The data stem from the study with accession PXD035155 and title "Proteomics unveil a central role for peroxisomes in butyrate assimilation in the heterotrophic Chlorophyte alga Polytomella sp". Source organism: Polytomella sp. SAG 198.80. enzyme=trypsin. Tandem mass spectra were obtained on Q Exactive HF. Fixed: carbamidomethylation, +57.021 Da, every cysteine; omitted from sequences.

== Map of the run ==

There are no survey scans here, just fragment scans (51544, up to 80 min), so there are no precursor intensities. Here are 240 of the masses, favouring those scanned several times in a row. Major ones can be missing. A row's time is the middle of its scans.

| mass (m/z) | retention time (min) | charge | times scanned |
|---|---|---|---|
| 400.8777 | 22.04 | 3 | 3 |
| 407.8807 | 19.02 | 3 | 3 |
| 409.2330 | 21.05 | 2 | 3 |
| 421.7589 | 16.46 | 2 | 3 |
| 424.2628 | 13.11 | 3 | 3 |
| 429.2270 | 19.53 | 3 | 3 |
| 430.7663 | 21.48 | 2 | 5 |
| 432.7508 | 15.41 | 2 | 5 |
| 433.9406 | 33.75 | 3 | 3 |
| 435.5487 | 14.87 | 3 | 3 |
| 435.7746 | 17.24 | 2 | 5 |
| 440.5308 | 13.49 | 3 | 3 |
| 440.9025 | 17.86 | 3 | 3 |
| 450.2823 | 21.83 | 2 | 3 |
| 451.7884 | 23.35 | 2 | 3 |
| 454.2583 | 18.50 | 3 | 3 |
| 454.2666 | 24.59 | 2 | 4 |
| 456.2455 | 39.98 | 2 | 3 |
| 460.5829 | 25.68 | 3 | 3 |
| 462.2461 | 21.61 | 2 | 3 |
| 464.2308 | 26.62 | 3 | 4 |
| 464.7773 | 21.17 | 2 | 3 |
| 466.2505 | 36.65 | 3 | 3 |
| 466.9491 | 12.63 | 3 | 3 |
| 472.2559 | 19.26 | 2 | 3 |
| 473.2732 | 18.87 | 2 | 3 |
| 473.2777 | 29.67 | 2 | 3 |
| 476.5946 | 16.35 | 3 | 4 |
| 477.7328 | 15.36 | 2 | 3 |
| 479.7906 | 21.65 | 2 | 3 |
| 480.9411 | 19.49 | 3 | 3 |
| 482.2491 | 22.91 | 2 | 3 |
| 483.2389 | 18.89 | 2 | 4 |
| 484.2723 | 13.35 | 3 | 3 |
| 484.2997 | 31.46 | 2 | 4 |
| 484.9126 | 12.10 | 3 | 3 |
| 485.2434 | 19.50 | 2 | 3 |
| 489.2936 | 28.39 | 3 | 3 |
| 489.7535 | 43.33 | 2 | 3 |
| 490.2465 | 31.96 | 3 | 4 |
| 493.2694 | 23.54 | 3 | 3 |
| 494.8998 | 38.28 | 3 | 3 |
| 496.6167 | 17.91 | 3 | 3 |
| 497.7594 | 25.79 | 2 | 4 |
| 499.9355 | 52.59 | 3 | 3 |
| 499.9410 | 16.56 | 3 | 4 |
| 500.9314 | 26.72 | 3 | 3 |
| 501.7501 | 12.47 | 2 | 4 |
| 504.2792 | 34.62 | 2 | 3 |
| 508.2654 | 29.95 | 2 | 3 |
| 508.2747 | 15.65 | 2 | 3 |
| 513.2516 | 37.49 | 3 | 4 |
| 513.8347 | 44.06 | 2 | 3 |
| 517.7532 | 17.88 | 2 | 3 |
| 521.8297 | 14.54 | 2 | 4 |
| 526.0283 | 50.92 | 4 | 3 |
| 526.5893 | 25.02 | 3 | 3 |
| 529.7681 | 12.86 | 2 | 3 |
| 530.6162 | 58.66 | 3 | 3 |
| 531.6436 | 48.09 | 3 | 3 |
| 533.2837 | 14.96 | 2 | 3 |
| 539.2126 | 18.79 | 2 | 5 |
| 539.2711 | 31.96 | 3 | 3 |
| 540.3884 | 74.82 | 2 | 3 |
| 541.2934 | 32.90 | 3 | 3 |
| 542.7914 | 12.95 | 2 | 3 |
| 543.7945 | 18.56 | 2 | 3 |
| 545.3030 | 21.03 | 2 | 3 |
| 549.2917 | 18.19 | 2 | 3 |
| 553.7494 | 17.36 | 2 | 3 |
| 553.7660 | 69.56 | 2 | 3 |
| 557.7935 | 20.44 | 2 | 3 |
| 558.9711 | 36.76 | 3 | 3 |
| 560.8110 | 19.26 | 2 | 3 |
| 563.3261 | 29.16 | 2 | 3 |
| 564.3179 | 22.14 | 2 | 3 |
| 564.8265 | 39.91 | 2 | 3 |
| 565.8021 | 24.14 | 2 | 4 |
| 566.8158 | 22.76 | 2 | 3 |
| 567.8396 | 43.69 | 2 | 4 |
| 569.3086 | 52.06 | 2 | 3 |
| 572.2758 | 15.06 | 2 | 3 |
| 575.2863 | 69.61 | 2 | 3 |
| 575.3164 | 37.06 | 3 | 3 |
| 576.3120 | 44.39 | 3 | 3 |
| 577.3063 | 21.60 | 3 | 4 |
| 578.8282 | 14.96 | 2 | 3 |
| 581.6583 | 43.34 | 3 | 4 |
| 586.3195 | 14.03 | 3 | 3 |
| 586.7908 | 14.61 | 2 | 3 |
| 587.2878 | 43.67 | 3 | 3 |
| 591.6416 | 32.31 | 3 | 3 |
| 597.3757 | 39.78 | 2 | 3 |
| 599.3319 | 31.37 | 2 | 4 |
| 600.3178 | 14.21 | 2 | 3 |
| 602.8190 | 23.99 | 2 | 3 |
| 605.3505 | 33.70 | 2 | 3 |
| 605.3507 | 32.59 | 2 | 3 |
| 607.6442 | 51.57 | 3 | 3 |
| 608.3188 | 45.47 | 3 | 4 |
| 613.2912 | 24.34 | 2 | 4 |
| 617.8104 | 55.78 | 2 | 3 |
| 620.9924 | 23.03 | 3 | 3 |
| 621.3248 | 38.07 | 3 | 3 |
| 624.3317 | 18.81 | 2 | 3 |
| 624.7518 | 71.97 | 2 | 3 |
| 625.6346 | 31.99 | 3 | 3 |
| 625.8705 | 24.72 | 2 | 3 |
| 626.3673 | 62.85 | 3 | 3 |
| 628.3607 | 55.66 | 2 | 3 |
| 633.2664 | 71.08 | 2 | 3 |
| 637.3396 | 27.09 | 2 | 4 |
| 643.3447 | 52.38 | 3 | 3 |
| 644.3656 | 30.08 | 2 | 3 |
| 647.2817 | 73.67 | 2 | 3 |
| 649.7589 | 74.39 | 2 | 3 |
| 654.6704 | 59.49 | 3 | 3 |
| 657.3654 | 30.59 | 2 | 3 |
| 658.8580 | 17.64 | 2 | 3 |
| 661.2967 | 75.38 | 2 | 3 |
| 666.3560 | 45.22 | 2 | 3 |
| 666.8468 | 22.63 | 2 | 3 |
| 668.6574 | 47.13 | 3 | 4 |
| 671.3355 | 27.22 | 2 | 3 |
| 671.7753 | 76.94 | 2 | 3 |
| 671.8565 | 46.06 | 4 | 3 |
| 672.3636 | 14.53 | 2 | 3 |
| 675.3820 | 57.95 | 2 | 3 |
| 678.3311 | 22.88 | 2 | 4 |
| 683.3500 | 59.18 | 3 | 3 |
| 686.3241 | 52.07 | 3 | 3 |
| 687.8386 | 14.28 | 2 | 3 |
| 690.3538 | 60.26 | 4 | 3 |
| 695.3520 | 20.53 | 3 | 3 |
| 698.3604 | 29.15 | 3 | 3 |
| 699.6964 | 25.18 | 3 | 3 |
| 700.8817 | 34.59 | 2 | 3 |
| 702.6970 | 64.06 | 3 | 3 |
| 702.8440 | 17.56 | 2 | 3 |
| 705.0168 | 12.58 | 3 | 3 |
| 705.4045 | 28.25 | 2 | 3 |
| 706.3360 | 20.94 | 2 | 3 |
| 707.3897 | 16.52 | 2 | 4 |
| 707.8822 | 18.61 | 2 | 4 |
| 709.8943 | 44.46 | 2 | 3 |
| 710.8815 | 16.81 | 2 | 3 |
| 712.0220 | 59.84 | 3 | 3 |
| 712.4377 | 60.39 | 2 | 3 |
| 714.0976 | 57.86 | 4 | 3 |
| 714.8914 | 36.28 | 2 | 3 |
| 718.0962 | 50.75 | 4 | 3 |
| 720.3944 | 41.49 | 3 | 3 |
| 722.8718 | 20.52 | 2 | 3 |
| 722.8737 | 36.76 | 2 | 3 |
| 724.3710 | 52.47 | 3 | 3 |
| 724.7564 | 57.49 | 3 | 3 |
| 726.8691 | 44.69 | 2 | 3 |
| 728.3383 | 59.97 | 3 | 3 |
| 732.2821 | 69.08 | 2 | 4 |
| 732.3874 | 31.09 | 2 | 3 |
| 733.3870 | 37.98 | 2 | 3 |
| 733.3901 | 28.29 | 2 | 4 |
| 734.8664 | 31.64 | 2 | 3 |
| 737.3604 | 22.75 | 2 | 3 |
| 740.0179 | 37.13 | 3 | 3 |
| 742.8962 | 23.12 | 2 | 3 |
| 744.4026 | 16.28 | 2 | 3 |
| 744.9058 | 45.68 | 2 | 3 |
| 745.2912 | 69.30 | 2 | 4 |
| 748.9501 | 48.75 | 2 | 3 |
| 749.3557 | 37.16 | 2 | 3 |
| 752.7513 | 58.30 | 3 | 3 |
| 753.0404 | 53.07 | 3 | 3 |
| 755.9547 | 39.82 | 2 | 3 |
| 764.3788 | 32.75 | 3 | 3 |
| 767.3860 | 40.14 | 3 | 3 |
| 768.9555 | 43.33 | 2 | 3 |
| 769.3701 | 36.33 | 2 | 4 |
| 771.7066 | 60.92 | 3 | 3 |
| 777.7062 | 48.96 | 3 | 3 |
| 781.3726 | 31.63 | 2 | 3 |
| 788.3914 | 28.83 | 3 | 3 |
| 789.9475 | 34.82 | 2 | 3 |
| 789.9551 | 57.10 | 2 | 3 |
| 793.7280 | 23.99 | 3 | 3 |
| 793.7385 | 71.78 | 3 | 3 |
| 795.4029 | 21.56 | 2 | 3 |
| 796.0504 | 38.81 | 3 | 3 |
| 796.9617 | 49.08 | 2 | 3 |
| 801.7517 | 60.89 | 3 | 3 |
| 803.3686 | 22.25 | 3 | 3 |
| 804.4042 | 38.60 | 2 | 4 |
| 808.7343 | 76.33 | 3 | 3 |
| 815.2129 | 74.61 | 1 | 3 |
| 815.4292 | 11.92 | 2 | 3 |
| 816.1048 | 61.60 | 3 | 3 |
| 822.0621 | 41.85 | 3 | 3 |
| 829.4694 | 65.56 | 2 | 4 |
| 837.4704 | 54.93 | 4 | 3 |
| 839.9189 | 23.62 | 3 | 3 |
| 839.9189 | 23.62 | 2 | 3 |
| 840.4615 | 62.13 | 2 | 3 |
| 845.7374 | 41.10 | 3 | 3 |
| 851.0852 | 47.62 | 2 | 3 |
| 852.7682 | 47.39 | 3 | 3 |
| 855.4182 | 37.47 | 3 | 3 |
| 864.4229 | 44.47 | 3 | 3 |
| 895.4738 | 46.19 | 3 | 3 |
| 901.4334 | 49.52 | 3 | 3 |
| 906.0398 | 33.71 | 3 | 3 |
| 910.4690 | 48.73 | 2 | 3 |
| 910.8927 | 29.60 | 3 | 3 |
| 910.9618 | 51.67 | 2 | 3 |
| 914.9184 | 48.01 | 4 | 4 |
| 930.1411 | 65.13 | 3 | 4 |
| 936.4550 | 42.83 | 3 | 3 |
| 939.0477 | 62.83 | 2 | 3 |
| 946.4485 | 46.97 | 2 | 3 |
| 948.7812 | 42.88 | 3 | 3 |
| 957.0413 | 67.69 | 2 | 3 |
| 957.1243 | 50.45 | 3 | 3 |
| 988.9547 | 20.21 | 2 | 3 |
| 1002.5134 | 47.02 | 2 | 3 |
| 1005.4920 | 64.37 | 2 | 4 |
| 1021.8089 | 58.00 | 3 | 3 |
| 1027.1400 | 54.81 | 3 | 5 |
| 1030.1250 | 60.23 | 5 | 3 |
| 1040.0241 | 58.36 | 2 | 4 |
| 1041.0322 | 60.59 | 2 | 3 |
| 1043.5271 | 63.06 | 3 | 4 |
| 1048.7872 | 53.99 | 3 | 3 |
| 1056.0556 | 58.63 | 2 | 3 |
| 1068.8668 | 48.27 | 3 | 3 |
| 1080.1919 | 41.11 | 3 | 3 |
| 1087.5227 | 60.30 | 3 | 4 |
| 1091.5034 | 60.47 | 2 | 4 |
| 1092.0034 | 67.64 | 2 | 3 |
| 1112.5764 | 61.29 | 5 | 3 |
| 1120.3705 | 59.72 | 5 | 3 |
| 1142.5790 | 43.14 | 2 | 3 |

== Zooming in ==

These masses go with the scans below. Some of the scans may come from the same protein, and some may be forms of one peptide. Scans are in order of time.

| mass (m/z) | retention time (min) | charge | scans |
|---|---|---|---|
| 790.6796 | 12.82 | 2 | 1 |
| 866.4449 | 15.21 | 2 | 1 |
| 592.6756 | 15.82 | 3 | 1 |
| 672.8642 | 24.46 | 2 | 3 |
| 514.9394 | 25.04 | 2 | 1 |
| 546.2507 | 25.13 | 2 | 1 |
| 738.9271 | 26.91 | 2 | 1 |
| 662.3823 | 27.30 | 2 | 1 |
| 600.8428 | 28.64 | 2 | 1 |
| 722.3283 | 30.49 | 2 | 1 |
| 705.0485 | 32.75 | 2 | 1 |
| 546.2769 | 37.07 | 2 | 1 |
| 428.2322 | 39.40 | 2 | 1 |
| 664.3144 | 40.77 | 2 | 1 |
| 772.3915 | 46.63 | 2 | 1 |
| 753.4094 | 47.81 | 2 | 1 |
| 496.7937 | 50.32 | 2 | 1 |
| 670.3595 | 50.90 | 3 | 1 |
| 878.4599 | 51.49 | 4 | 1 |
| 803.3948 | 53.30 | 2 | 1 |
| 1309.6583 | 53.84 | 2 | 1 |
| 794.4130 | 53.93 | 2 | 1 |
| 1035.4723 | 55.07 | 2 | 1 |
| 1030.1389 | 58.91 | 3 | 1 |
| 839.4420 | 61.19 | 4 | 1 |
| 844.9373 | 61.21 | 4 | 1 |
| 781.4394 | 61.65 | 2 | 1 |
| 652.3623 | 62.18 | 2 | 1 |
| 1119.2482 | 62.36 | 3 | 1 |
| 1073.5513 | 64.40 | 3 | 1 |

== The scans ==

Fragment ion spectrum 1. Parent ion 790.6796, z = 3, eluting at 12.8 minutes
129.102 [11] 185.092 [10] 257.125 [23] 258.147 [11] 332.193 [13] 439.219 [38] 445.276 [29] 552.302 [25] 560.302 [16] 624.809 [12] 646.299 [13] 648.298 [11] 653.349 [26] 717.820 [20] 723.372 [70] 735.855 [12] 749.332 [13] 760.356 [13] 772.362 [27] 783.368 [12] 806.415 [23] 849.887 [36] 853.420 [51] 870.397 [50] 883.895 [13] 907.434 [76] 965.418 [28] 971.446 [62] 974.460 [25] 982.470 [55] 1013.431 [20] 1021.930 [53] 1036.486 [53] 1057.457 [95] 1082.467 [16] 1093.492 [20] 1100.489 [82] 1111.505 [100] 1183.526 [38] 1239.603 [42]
Marked peaks:
y3 439.219
y4 552.302
y5 653.349
y7 853.420
y8 982.470
y9 1111.505
y10 1239.603
y14++ 849.887
y17++ 1021.930
y18++ 1057.457
b3 257.125
y1-H2O 129.102
y2-H2O 258.147
y9-H2O 1093.492
y13-H2O++ 783.368
y17-NH3++ 1013.431
Call: AGQANDDDNTEKEEEATLYEK, probability 99%

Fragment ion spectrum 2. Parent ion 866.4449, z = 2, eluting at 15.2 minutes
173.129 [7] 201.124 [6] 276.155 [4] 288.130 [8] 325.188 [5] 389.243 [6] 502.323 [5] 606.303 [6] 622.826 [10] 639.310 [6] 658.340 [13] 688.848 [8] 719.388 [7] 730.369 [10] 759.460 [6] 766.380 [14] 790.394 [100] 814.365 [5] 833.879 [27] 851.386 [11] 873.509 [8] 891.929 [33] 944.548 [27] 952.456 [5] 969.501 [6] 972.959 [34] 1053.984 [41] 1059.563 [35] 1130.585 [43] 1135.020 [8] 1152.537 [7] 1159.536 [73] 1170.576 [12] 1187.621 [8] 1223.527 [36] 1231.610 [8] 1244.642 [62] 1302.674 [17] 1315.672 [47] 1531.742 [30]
Marked peaks:
y2 276.155
y3 389.243
y4 502.323
y6 759.460
y7 873.509
y8 944.548
y9 1059.563
y10 1187.621
y11 1244.642
y11++ 622.826
y12 1315.672
y12++ 658.340
y14 1531.742
y14++ 766.380
b2 201.124
a2 173.129
Call: SLSEAGQDANKELLEK, probability 99%

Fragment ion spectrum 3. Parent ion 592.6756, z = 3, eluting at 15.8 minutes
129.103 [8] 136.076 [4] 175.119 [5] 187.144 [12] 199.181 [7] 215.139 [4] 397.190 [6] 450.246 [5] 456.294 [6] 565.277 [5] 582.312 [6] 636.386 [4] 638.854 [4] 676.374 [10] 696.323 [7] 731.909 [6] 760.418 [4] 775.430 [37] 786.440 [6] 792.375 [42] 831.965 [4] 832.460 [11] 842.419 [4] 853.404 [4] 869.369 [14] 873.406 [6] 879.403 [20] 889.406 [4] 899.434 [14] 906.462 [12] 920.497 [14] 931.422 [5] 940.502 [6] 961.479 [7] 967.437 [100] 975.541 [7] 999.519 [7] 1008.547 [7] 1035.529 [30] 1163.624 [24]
Marked peaks: -
Call: none found

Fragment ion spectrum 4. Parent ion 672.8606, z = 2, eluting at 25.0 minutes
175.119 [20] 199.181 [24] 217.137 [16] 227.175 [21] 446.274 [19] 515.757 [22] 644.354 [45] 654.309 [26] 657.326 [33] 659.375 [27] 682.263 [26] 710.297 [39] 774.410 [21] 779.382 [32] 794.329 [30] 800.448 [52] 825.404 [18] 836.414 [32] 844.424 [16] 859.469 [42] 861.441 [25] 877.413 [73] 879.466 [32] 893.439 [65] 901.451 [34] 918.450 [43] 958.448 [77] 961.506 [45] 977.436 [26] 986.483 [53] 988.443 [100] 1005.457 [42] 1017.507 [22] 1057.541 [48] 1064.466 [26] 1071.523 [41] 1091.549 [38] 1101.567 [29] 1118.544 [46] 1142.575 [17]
Marked peaks:
y1 175.119
y7 859.469
y9 1101.567
b8 958.448
b9 1071.523
b7-H2O 825.404
Call: SRIEEVEDLVR, probability 60%; else another sequence or form, probability 40%

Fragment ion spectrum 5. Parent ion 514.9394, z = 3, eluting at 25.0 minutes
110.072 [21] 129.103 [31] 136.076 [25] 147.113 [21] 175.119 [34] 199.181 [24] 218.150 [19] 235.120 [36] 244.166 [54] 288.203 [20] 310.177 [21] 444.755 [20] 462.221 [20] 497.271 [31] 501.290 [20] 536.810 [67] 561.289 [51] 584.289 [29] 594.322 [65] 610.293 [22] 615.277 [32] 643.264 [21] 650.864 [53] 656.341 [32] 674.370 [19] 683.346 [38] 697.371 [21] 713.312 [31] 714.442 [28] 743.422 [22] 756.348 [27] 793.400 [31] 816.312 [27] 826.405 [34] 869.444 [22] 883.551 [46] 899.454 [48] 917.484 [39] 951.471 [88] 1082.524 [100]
Marked peaks:
y1 147.113
y2 218.150
y4 462.221
y5 561.289
y6 674.370
y9 951.471
y10 1082.524
y11++ 610.293
b8 869.444
y1-H2O 129.103
a2 199.181
int PHMGGY 643.264
H immonium 110.072
Y immonium 136.076
Call: ILPHMGGYIVEDAK, probability 99%

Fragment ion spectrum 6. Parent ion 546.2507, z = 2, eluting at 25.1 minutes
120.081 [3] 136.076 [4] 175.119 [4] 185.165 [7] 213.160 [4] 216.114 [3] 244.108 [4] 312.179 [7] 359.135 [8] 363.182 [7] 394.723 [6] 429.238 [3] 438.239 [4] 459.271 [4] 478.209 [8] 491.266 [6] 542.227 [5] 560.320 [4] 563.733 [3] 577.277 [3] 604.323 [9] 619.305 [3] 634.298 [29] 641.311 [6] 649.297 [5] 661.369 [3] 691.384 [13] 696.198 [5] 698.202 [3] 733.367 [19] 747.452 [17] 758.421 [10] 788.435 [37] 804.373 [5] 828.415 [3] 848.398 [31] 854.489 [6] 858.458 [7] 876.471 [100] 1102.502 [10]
Marked peaks:
y1 175.119
y3 363.182
y4 478.209
y5 577.277
y6 634.298
y7 733.367
y8 848.398
b2 244.108
b3 359.135
a2 216.114
Call: GWDVGVN[Deamidated]GMR, probability 99%

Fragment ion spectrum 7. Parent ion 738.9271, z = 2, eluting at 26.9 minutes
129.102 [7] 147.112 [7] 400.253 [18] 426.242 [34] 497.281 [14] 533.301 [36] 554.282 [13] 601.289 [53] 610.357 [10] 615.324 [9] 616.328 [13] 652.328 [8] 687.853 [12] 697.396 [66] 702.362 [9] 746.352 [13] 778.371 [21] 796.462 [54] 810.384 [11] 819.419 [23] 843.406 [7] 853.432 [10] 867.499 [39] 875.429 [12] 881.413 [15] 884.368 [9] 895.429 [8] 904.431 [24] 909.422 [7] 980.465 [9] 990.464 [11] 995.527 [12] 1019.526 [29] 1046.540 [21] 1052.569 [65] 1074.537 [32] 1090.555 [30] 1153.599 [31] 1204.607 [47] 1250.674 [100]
Marked peaks:
y4 426.242
y5 497.281
y7 697.396
y8 796.462
y11 1052.569
y13 1250.674
b6 610.357
b9 867.499
Call: ILPTGQAVSLAPPGR, probability 99%

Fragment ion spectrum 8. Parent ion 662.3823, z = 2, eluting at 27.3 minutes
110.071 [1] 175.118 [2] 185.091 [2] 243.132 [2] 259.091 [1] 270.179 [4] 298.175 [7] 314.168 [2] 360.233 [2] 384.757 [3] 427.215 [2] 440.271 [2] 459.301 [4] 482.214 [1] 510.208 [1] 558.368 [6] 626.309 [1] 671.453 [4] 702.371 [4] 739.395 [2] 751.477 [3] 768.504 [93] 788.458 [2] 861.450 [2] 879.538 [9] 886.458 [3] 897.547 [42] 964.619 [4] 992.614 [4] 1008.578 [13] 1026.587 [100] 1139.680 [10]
Marked peaks:
y1 175.118
y3 360.233
y4 459.301
y5 558.368
y6 671.453
y7 768.504
y7++ 384.757
y8 897.547
y9 1026.587
y10 1139.680
b2 185.091
b3 298.175
b4 427.215
y7-NH3 751.477
y8-H2O 879.538
y8-H2O++ 440.271
y9-H2O 1008.578
a3 270.179
int IE 243.132
int EE 259.091
int AIE 314.168
Call: [Acetyl]-AAIEEPIVVGKR, probability 99%

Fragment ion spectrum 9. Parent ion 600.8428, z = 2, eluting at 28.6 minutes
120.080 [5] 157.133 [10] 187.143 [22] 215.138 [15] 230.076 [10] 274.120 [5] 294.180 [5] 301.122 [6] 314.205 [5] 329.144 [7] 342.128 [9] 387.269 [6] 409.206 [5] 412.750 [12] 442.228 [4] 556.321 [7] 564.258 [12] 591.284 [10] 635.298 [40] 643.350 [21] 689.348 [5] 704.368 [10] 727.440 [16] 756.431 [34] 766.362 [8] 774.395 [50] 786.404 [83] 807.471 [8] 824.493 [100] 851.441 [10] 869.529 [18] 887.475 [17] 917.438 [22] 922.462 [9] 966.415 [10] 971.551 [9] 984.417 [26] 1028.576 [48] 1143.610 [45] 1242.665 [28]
Marked peaks:
y5 564.258
y7 774.395
y8 887.475
b2 215.138
b3 314.205
y5-NH3++ 274.120
a2 187.143
Call: TLVLPISDNTK, probability 90%

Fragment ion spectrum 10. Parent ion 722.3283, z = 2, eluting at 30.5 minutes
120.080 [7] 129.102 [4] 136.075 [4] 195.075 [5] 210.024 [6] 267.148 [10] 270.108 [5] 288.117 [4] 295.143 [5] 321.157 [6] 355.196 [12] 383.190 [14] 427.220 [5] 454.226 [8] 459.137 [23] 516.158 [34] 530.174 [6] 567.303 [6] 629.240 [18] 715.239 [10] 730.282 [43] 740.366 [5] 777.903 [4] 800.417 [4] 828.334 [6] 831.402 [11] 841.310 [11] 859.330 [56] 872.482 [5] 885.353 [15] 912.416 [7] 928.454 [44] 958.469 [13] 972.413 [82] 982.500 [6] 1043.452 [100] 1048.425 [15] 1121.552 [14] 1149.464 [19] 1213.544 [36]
Marked peaks: -
Call: unidentified

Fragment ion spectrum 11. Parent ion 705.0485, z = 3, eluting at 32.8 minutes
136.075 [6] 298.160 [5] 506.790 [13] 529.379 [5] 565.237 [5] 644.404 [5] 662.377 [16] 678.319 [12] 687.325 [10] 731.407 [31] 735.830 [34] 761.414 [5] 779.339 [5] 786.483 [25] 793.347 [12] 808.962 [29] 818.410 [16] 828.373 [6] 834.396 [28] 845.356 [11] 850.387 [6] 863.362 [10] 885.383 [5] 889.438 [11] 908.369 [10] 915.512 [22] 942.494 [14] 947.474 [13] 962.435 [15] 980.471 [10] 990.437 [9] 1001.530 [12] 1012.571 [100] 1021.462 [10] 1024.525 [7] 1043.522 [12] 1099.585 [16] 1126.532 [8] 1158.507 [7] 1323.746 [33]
Marked peaks:
y4 529.379
y5 644.404
y7 786.483
y8 915.512
y9 1012.571
y9++ 506.790
b6 731.407
b8 942.494
Call: KLQDVFPNASPEAADLLKR at M+1, probability 85%; else KLQDVFPN[Deamidated]ASPEAADLLKR, probability 5%
A deamidated peptide is hard to tell from a heavier isotope of the unmodified one.

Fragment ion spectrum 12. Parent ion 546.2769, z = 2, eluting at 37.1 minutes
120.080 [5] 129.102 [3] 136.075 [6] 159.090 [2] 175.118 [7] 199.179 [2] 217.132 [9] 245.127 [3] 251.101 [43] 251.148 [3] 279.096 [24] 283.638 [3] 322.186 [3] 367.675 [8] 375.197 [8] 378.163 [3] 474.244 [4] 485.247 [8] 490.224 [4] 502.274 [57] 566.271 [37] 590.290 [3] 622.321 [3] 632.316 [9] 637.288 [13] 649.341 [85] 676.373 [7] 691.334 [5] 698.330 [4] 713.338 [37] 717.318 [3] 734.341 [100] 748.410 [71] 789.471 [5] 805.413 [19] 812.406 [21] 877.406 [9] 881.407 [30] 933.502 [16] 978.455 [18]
Marked peaks:
y1 175.118
y3 375.197
y4 490.224
y5 637.288
y6 734.341
y6++ 367.675
y7 881.407
y8 978.455
y6-NH3 717.318
F immonium 120.080
Call: IPFPFDAER, probability 99%
Apparently also in the isolation window: DYVFPM[Oxidation]FR, charge 2, m/z 545.75; its peaks: b2 279.096, y2 322.186, b3 378.163, y4 566.271, y5 713.338, y6 812.406

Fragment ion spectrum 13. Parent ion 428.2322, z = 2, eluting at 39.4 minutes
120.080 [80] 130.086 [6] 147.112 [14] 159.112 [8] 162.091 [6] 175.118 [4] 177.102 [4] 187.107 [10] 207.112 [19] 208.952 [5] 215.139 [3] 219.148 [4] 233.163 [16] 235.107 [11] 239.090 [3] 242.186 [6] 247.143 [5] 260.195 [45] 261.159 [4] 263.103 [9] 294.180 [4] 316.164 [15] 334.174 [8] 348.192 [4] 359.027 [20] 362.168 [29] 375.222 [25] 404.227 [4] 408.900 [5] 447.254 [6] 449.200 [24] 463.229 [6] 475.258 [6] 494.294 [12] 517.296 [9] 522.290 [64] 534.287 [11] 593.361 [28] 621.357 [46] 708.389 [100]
Marked peaks:
y1 147.112
y2 260.195
y3 375.222
y4 522.290
y5 621.357
y6 708.389
b2 235.107
b3 334.174
y1-NH3 130.086
y2-H2O 242.186
b3-H2O 316.164
b4-H2O 463.229
a2 207.112
int SV-CO 159.112
int SV 187.107
int VF-CO 219.148
int VF 247.143
int FD 263.103
int VFD 362.168
int SVFD 449.200
F immonium 120.080
Call: FSVFDLK, probability 99%

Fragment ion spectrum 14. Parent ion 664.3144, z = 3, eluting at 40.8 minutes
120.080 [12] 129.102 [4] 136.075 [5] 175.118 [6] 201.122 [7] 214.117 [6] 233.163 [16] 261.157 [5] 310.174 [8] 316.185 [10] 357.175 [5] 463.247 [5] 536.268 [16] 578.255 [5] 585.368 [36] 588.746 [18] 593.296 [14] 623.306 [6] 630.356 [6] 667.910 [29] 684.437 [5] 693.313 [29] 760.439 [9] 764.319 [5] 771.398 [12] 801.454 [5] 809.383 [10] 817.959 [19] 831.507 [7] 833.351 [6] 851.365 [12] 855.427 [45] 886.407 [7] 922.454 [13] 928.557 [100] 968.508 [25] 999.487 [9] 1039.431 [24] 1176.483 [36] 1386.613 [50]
Marked peaks:
y2 310.174
y4 536.268
y5 623.306
y6 809.383
y8 1039.431
y9 1176.483
y9++ 588.746
y11 1386.613
y15++ 922.454
b2 261.157
y1-H2O 129.102
a2 233.163
int PLHDD 578.255
F immonium 120.080
Y immonium 136.075
Call: FINVMPLHDDWSPEYK, probability 99%

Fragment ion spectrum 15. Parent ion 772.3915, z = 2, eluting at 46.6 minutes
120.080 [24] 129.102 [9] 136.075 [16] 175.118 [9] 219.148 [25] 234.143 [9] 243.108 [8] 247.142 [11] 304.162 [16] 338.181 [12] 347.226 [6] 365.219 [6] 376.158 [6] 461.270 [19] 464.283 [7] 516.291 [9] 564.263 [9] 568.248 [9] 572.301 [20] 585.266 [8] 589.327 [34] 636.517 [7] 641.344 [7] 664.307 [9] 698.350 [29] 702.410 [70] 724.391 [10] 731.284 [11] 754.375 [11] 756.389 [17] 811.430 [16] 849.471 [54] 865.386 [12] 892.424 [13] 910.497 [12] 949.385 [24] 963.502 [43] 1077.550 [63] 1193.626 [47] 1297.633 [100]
Marked peaks:
y2 234.143
y3 347.226
y4 461.270
y5 589.327
y6 702.410
y7 849.471
y8 963.502
y9 1077.550
y11 1297.633
b2 247.142
b3 304.162
y1-H2O 129.102
y5-NH3 572.301
a2 219.148
int QN 243.108
int NNF 376.158
F immonium 120.080
Y immonium 136.075
Call: VFGYNNFLQNLSK, probability 99%

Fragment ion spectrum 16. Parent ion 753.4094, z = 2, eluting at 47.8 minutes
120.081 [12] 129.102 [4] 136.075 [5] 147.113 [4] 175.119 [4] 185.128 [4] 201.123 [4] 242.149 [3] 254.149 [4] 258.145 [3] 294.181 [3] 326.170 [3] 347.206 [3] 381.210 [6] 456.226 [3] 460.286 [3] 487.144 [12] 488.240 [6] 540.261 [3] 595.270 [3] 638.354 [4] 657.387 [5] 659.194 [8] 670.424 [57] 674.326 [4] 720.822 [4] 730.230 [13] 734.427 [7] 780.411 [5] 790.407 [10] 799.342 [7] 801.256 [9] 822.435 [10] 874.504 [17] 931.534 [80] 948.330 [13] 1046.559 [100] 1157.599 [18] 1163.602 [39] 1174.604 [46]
Marked peaks:
y1 175.119
y3 347.206
y4 460.286
y6 670.424
y9 931.534
y10 1046.559
b2 185.128
y11-NH3 1157.599
F immonium 120.081
Call: IAFQDGGFPLLATR, probability 99%

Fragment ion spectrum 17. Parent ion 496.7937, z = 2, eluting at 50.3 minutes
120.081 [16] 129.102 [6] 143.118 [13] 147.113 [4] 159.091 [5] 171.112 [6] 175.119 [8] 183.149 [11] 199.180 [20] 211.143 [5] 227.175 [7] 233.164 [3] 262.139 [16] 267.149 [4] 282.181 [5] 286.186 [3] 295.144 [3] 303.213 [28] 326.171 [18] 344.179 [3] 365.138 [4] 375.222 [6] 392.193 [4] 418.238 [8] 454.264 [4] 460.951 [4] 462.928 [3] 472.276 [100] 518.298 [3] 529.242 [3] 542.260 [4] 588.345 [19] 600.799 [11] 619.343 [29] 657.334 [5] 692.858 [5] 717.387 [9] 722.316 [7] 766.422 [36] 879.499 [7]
Marked peaks:
y1 147.113
y2 262.139
y3 375.222
y4 472.276
y5 619.343
y7 879.499
b2 227.175
y1-H2O 129.102
y4-H2O 454.264
a2 199.180
int PL-CO 183.149
int PL 211.143
int FF-CO 267.149
int FF 295.144
int PLD 326.171
F immonium 120.081
Call: LLFFPLDK, probability 99%

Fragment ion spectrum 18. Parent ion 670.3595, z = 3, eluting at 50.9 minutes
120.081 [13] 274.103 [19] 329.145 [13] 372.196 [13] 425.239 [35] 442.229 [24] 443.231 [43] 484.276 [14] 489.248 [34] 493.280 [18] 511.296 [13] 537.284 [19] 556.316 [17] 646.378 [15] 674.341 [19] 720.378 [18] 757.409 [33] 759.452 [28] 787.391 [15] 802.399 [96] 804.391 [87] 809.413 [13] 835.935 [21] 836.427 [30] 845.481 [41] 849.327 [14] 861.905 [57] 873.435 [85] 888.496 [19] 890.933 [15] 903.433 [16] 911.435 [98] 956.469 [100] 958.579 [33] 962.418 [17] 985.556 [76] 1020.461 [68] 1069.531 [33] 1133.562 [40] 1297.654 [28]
Marked peaks:
y4 537.284
y5 674.341
y7 802.399
y8 873.435
y9 1020.461
y10 1133.562
y15++ 835.935
y9-CH4SO 956.469
int PVLD 425.239
F immonium 120.081
Call: LPQPVLDIIM[Oxidation]AGAHNTFR, probability 90%

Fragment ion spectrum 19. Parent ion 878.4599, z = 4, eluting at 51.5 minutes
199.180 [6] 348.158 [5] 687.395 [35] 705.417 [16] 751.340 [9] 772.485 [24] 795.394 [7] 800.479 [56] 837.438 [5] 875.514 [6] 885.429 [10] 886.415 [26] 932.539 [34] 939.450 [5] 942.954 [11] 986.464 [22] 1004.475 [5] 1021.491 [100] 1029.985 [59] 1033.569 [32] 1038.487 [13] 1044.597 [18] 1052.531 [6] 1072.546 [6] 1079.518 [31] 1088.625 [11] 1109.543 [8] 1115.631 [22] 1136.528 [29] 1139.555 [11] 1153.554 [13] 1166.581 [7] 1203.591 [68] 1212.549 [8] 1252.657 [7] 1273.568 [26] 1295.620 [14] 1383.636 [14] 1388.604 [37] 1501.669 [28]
Marked peaks:
y7 705.417
y9 875.514
y10 932.539
y12 1088.625
b6 687.395
b7 800.479
b9 1044.597
b10 1115.631
y22-NH3++ 1139.555
b19-H2O++ 1072.546
b21-NH3++ 1203.591
a7 772.485
Call: RIFVGNLPFATTDEELKETFNGVGGLTSAVVTK, probability 90%

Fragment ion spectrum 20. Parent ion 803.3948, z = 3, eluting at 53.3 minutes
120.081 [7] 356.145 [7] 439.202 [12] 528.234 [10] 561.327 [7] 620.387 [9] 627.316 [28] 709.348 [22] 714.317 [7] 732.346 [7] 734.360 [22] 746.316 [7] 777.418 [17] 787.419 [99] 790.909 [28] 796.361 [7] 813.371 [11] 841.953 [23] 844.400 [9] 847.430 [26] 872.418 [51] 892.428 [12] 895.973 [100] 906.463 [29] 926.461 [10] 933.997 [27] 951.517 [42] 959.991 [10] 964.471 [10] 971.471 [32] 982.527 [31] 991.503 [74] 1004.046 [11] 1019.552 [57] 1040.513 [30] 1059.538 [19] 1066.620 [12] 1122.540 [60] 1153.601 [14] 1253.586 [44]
Marked peaks: -
Call: not identified

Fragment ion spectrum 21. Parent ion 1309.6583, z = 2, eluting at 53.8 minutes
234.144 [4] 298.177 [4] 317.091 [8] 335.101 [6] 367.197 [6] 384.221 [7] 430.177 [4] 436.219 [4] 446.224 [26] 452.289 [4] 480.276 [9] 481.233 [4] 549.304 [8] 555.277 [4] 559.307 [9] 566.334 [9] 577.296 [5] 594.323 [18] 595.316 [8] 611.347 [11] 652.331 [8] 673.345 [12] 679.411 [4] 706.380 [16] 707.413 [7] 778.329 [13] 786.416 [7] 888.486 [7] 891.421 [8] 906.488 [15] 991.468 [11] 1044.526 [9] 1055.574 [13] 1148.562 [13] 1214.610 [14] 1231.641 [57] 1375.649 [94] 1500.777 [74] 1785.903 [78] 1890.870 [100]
Marked peaks:
y2 234.144
y4 446.224
y5 559.307
y6 706.380
y8 906.488
y11 1231.641
y14 1500.777
y17 1785.903
b3 335.101
y8-H2O 888.486
y11-NH3 1214.610
b3-H2O 317.091
b4-H2O 430.177
int SLP 298.177
int PATP 367.197
int PATPI 480.276
int PSTPAT 555.277
Call: SCSLPLSSPSTPATPIDSLFLPDSK at M+1, probability 90%

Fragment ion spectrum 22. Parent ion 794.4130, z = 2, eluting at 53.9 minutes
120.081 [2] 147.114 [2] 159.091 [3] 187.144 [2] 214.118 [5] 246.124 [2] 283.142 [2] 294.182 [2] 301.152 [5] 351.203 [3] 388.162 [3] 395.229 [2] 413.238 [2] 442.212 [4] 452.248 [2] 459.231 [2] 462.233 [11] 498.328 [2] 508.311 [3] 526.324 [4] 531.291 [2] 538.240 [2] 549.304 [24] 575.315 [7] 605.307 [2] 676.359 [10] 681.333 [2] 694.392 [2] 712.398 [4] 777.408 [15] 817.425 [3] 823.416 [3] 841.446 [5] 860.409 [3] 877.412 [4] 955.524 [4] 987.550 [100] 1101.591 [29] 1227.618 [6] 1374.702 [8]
Marked peaks:
y1 147.114
y3 462.233
y4 575.315
y5 676.359
y6 777.408
y8 987.550
y9 1101.591
y11 1374.702
b2 214.118
b3 301.152
b3-H2O 283.142
int NSW 388.162
int PLTT 413.238
int PLTTL 526.324
int PLTTLW 712.398
W immonium 159.091
Call: VNSWNPLTTLWEK, probability 99%

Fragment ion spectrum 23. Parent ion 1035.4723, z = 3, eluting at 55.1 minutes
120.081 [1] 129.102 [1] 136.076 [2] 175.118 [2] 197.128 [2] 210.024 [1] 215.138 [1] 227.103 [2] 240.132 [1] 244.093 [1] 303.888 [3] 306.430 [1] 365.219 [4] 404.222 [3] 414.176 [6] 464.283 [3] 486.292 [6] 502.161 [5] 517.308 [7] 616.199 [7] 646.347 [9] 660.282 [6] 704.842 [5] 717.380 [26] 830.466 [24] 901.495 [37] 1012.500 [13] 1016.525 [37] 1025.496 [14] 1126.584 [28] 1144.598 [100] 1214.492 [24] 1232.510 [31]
Marked peaks:
y1 175.118
y4 404.222
y5 517.308
y6 646.347
y7 717.380
y8 830.466
y9 901.495
y10 1016.525
y11 1144.598
b3 414.176
b5 660.282
b10 1232.510
y11-H2O 1126.584
b10-H2O 1214.492
int LT-H2O 197.128
int LT 215.138
int PE 227.103
int QD 244.093
int PECDN 616.199
F immonium 120.081
Call: EFHVM[Oxidation]ELESNPECDNIQDALAELTGAR, probability 90%

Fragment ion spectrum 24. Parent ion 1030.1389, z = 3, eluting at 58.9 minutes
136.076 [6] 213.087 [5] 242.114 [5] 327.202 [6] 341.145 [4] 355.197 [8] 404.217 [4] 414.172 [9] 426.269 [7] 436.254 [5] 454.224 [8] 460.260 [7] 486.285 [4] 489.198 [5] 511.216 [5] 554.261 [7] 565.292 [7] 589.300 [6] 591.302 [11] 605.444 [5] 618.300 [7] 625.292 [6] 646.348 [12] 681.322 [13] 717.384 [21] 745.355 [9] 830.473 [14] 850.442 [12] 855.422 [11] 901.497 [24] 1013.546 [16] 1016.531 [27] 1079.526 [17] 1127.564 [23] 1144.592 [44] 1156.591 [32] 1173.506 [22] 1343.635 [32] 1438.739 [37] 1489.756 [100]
Against scan 23, this peptide measures about 16.00 Da lighter. The peaks in common include scan 23's b3, y4, y6, y7, y8, y9, y10 and y11.
Marked peaks:
y4 404.217
y6 646.348
y7 717.384
y8 830.473
y9 901.497
y10 1016.531
y11 1144.592
b3 414.172
y11-NH3 1127.564
int NPE 341.145
Call: EFHVMELESNPECDNIQDALAELTGAR, probability 90%

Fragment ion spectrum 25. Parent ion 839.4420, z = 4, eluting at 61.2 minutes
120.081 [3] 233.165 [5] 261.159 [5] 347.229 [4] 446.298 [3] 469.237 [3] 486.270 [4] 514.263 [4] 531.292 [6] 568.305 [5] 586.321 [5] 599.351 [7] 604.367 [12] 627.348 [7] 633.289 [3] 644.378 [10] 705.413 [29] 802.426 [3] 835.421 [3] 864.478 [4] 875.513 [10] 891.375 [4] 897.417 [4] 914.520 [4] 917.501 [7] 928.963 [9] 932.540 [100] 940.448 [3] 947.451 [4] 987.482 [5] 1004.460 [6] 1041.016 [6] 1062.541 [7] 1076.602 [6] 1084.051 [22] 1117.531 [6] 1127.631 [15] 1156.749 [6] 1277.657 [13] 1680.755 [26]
Relative to scan 19, this peptide measures about 156.07 Da lighter. The peaks in common include that scan's y7, y9 and y10.
Marked peaks:
y3 347.229
y4 446.298
y6 604.367
y7 705.413
y9 875.513
y10 932.540
b2 261.159
b5 531.292
b6 644.378
y10-H2O 914.520
b5-NH3 514.263
b6-NH3 627.348
a2 233.165
int PFATTD 633.289
F immonium 120.081
Call: IFVGNLPFATTDEELKETFNGVGGLTSAVVTK, probability 90%

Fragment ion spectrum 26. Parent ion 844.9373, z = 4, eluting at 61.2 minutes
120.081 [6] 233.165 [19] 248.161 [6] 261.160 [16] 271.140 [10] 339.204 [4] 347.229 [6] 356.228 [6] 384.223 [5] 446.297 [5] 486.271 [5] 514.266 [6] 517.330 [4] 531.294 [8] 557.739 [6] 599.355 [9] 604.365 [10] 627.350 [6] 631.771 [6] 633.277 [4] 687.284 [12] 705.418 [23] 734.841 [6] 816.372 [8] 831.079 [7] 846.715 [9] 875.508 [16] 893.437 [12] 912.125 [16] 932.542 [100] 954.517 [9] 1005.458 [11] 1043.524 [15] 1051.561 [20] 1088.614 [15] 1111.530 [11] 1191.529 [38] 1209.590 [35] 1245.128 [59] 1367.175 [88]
Marked peaks:
y2 248.161
y3 347.229
y4 446.297
y5 517.330
y6 604.365
y7 705.418
y9 875.508
y10 932.542
y12 1088.614
y23++ 1209.590
y24++ 1245.128
y26++ 1367.175
b2 261.160
b5 531.294
b5-NH3 514.266
b6-NH3 627.350
a2 233.165
int VGN 271.140
int VGNL 384.223
F immonium 120.081
Call: IFVGNLPFATTDEELKETFNGVGGLTSAVVTK and a sodium ion in place of a proton (+21.982 Da), position not fixed by the fragments, probability 40%; else another sequence or form, probability 60%

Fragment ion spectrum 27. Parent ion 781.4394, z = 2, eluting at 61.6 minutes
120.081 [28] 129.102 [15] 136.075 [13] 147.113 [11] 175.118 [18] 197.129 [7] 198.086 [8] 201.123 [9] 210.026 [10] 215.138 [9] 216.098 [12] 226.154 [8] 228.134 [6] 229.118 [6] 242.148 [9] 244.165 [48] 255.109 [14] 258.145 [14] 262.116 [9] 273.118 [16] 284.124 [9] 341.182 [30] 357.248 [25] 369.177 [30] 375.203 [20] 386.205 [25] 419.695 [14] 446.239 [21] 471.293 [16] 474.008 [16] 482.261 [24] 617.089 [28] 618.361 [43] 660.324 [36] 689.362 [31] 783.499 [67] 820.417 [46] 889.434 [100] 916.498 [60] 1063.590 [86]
Marked peaks:
y1 147.113
y2 244.165
y3 357.248
y9 916.498
y10 1063.590
b3 258.145
b4 386.205
y1-H2O 129.102
y2-H2O 226.154
b4-NH3 369.177
b5-NH3 482.261
F immonium 120.081
Call: GSLQLFQSASVSIPK, probability 90%

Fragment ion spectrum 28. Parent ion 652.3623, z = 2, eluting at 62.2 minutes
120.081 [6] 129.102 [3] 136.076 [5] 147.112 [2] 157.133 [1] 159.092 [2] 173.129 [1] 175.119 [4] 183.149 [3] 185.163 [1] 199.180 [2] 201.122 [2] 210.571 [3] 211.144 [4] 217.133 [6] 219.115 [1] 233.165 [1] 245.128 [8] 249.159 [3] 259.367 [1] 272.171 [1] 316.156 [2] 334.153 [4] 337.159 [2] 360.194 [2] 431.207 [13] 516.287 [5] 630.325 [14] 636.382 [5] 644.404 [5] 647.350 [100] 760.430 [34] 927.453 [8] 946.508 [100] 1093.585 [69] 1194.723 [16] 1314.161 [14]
Marked peaks:
y1 175.119
y5 647.350
y6 760.430
y7 946.508
y8 1093.585
b2 211.144
y5-NH3 630.325
a2 183.149
int PF-CO 217.133
int PF 245.128
int FW 334.153
int PFW 431.207
F immonium 120.081
W immonium 159.092
Call: IPFWIPFVER, probability 99%

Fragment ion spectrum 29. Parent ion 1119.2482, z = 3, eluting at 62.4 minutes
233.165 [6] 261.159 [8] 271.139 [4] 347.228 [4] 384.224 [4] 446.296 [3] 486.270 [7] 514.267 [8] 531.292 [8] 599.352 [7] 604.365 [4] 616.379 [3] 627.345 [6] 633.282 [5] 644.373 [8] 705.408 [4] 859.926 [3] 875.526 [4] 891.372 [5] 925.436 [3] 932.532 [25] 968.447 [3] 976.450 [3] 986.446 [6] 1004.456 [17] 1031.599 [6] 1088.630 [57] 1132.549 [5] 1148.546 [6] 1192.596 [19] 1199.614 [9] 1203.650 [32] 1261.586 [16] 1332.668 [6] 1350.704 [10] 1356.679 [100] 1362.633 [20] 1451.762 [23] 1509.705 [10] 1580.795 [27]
Compared with scan 25, this peptide measures about 0.98 Da heavier. Recurring here: that scan's b5, b6, y3, y4, y6, y7, y9 and y10.
Marked peaks:
y3 347.228
y4 446.296
y6 604.365
y7 705.408
y9 875.526
y10 932.532
y11 1031.599
y12 1088.630
y13 1203.650
y14 1350.704
y15 1451.762
y16 1580.795
y26++ 1356.679
b2 261.159
b5 531.292
b6 644.373
b5-NH3 514.267
b6-NH3 627.345
a2 233.165
a6 616.379
int VGN 271.139
int VGNL 384.224
int PFATTD 633.282
Call: IFVGNLPFATTDEELKETFN[Deamidated]GVGGLTSAVVTK, probability 90%

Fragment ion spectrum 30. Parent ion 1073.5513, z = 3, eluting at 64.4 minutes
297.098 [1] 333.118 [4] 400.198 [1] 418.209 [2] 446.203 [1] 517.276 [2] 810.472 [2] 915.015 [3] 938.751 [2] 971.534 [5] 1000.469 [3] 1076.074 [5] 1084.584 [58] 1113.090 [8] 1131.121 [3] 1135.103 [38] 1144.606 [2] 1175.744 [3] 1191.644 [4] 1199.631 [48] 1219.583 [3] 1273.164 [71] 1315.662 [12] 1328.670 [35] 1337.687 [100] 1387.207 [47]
Marked peaks:
y18++ 971.534
y20++ 1084.584
y21++ 1135.103
y22++ 1199.631
y23++ 1273.164
y24++ 1337.687
y25++ 1387.207
b3 333.118
b4 446.203
y9-NH3 1000.469
y12-NH3 1315.662
y20-NH3++ 1076.074
y24-H2O++ 1328.670
a4 418.209
Call: GW[Dioxidation]GLVEFETPELAIQAITTLNETEVGGRR, probability 40%; else another sequence or form, probability 60%

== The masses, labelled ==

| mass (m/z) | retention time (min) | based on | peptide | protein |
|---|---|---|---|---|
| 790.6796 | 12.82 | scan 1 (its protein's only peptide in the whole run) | AGQANDDDNTEKEEEATLYEK | Small RNA 2'-O-methyltransferase (A0A7S0YRE9) (rests on one peptide) |
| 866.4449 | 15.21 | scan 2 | SLSEAGQDANKELLEK | Uncharacterized protein (A0A7S0YIY4) |
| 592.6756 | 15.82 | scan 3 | unlabelled | - |
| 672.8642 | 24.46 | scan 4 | SRIEEVEDLVR (uncertain) | Uncharacterized protein (A0A7S0V0L7), if the peptide is right |
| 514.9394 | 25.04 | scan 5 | ILPHMGGYIVEDAK | Uncharacterized protein (A0A7S0UL89) |
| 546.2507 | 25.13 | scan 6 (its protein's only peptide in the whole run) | GWDVGVN[Deamidated]GMR | peptidylprolyl isomerase (A0A7S0UZ28) (rests on one peptide) |
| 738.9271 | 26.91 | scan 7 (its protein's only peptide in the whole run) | ILPTGQAVSLAPPGR | Dihydrolipoyl dehydrogenase (A0A7S0VC90) (rests on one peptide) |
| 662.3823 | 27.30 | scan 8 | [Acetyl]-AAIEEPIVVGKR | Uncharacterized protein (A0A7S0VLB8) |
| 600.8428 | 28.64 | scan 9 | TLVLPISDNTK | Mitogen-activated protein kinase (A0A7S0VD35) |
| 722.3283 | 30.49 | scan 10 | unlabelled | - |
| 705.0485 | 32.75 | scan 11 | KLQDVFPNASPEAADLLKR at M+1 | Mitogen-activated protein kinase (A0A7S0VD35) |
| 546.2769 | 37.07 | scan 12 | IPFPFDAER | Uncharacterized protein (A0A7S0UL89) |
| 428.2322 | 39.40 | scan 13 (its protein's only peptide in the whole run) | FSVFDLK | Activator of Hsp90 ATPase AHSA1-like N-terminal domain-containing protein (A0A7S0UUB9) (rests on one peptide) |
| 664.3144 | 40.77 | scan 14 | FINVMPLHDDWSPEYK | Uncharacterized protein (A0A7S0UQW3) |
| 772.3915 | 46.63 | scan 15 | VFGYNNFLQNLSK | Uncharacterized protein (A0A7S0ULY5) |
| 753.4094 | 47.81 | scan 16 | IAFQDGGFPLLATR | Intraflagellar transport protein 122 homolog (A0A7S0VDQ0) |
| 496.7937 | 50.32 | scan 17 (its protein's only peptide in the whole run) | LLFFPLDK | non-specific serine/threonine protein kinase (A0A7S0YC35) (rests on one peptide) |
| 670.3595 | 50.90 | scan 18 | LPQPVLDIIM[Oxidation]AGAHNTFR | Uncharacterized protein (A0A7S0ULY5) |
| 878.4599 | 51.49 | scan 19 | RIFVGNLPFATTDEELKETFNGVGGLTSAVVTK | Uncharacterized protein (A0A7S0VLB8) |
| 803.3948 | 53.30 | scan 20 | unlabelled | - |
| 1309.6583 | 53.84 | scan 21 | SCSLPLSSPSTPATPIDSLFLPDSK at M+1 | Phosphoribosylformylglycinamidine synthase (A0A7S0YPV6) |
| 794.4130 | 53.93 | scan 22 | VNSWNPLTTLWEK | Uncharacterized protein (A0A7S0YIY4) |
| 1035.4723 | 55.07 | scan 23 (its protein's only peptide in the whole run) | EFHVM[Oxidation]ELESNPECDNIQDALAELTGAR | Glutaredoxin domain-containing protein (A0A7S0UUK5) (rests on one peptide) |
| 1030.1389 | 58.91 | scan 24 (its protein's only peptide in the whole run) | EFHVMELESNPECDNIQDALAELTGAR | Glutaredoxin domain-containing protein (A0A7S0UUK5) (rests on one peptide) |
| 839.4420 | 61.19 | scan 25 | IFVGNLPFATTDEELKETFNGVGGLTSAVVTK | Uncharacterized protein (A0A7S0VLB8) |
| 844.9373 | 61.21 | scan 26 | IFVGNLPFATTDEELKETFNGVGGLTSAVVTK plus a sodium ion in place of a proton (+21.982 Da), site not determined (only a guess) | Uncharacterized protein (A0A7S0VLB8), if the peptide is right |
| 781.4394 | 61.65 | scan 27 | GSLQLFQSASVSIPK | Uncharacterized protein (A0A7S0UQW3) |
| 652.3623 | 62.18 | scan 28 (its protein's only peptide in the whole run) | IPFWIPFVER | Uncharacterized protein (A0A7S0YQP4) (rests on one peptide) |
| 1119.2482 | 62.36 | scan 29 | IFVGNLPFATTDEELKETFN[Deamidated]GVGGLTSAVVTK | Uncharacterized protein (A0A7S0VLB8) |
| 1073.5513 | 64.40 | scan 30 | GW[Dioxidation]GLVEFETPELAIQAITTLNETEVGGRR (only a guess) | Uncharacterized protein (A0A7S0VLB8), if the peptide is right |

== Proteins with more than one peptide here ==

- Scans 2 and 22: 2 peptides of Uncharacterized protein (PPAR00522_LOCUS13675, A0A7S0YIY4, Polytomella parva). These scans cover residues 139-151 and 212-227 of its 240 residues.
- Scans 5 and 12: 2 peptides of Uncharacterized protein (PPAR00522_LOCUS1837, A0A7S0UL89, Polytomella parva). These scans cover residues 270-278 and 318-331 of its 421 residues.
- Scans 8, 19, 25 and 29: 3 peptides of Uncharacterized protein (PPAR00522_LOCUS20452, A0A7S0VLB8, Polytomella parva). These scans cover residues 2-45 of its 205 residues. Scans 26 and 30 may belong here too.
- Scans 9 and 11: 2 peptides of Mitogen-activated protein kinase (PPAR00522_LOCUS16724, A0A7S0VD35, Polytomella parva). These scans cover residues 265-283 and 319-329 of its 500 residues.
- Scans 14 and 27: 2 peptides of Uncharacterized protein (PPAR00522_LOCUS912, A0A7S0UQW3, Polytomella parva). These scans cover residues 11-25 and 123-138 of its 193 residues.
- Scans 15 and 18: 2 peptides of Uncharacterized protein (PPAR00522_LOCUS2750, A0A7S0ULY5, Polytomella parva). These scans cover residues 326-356 of its 360 residues.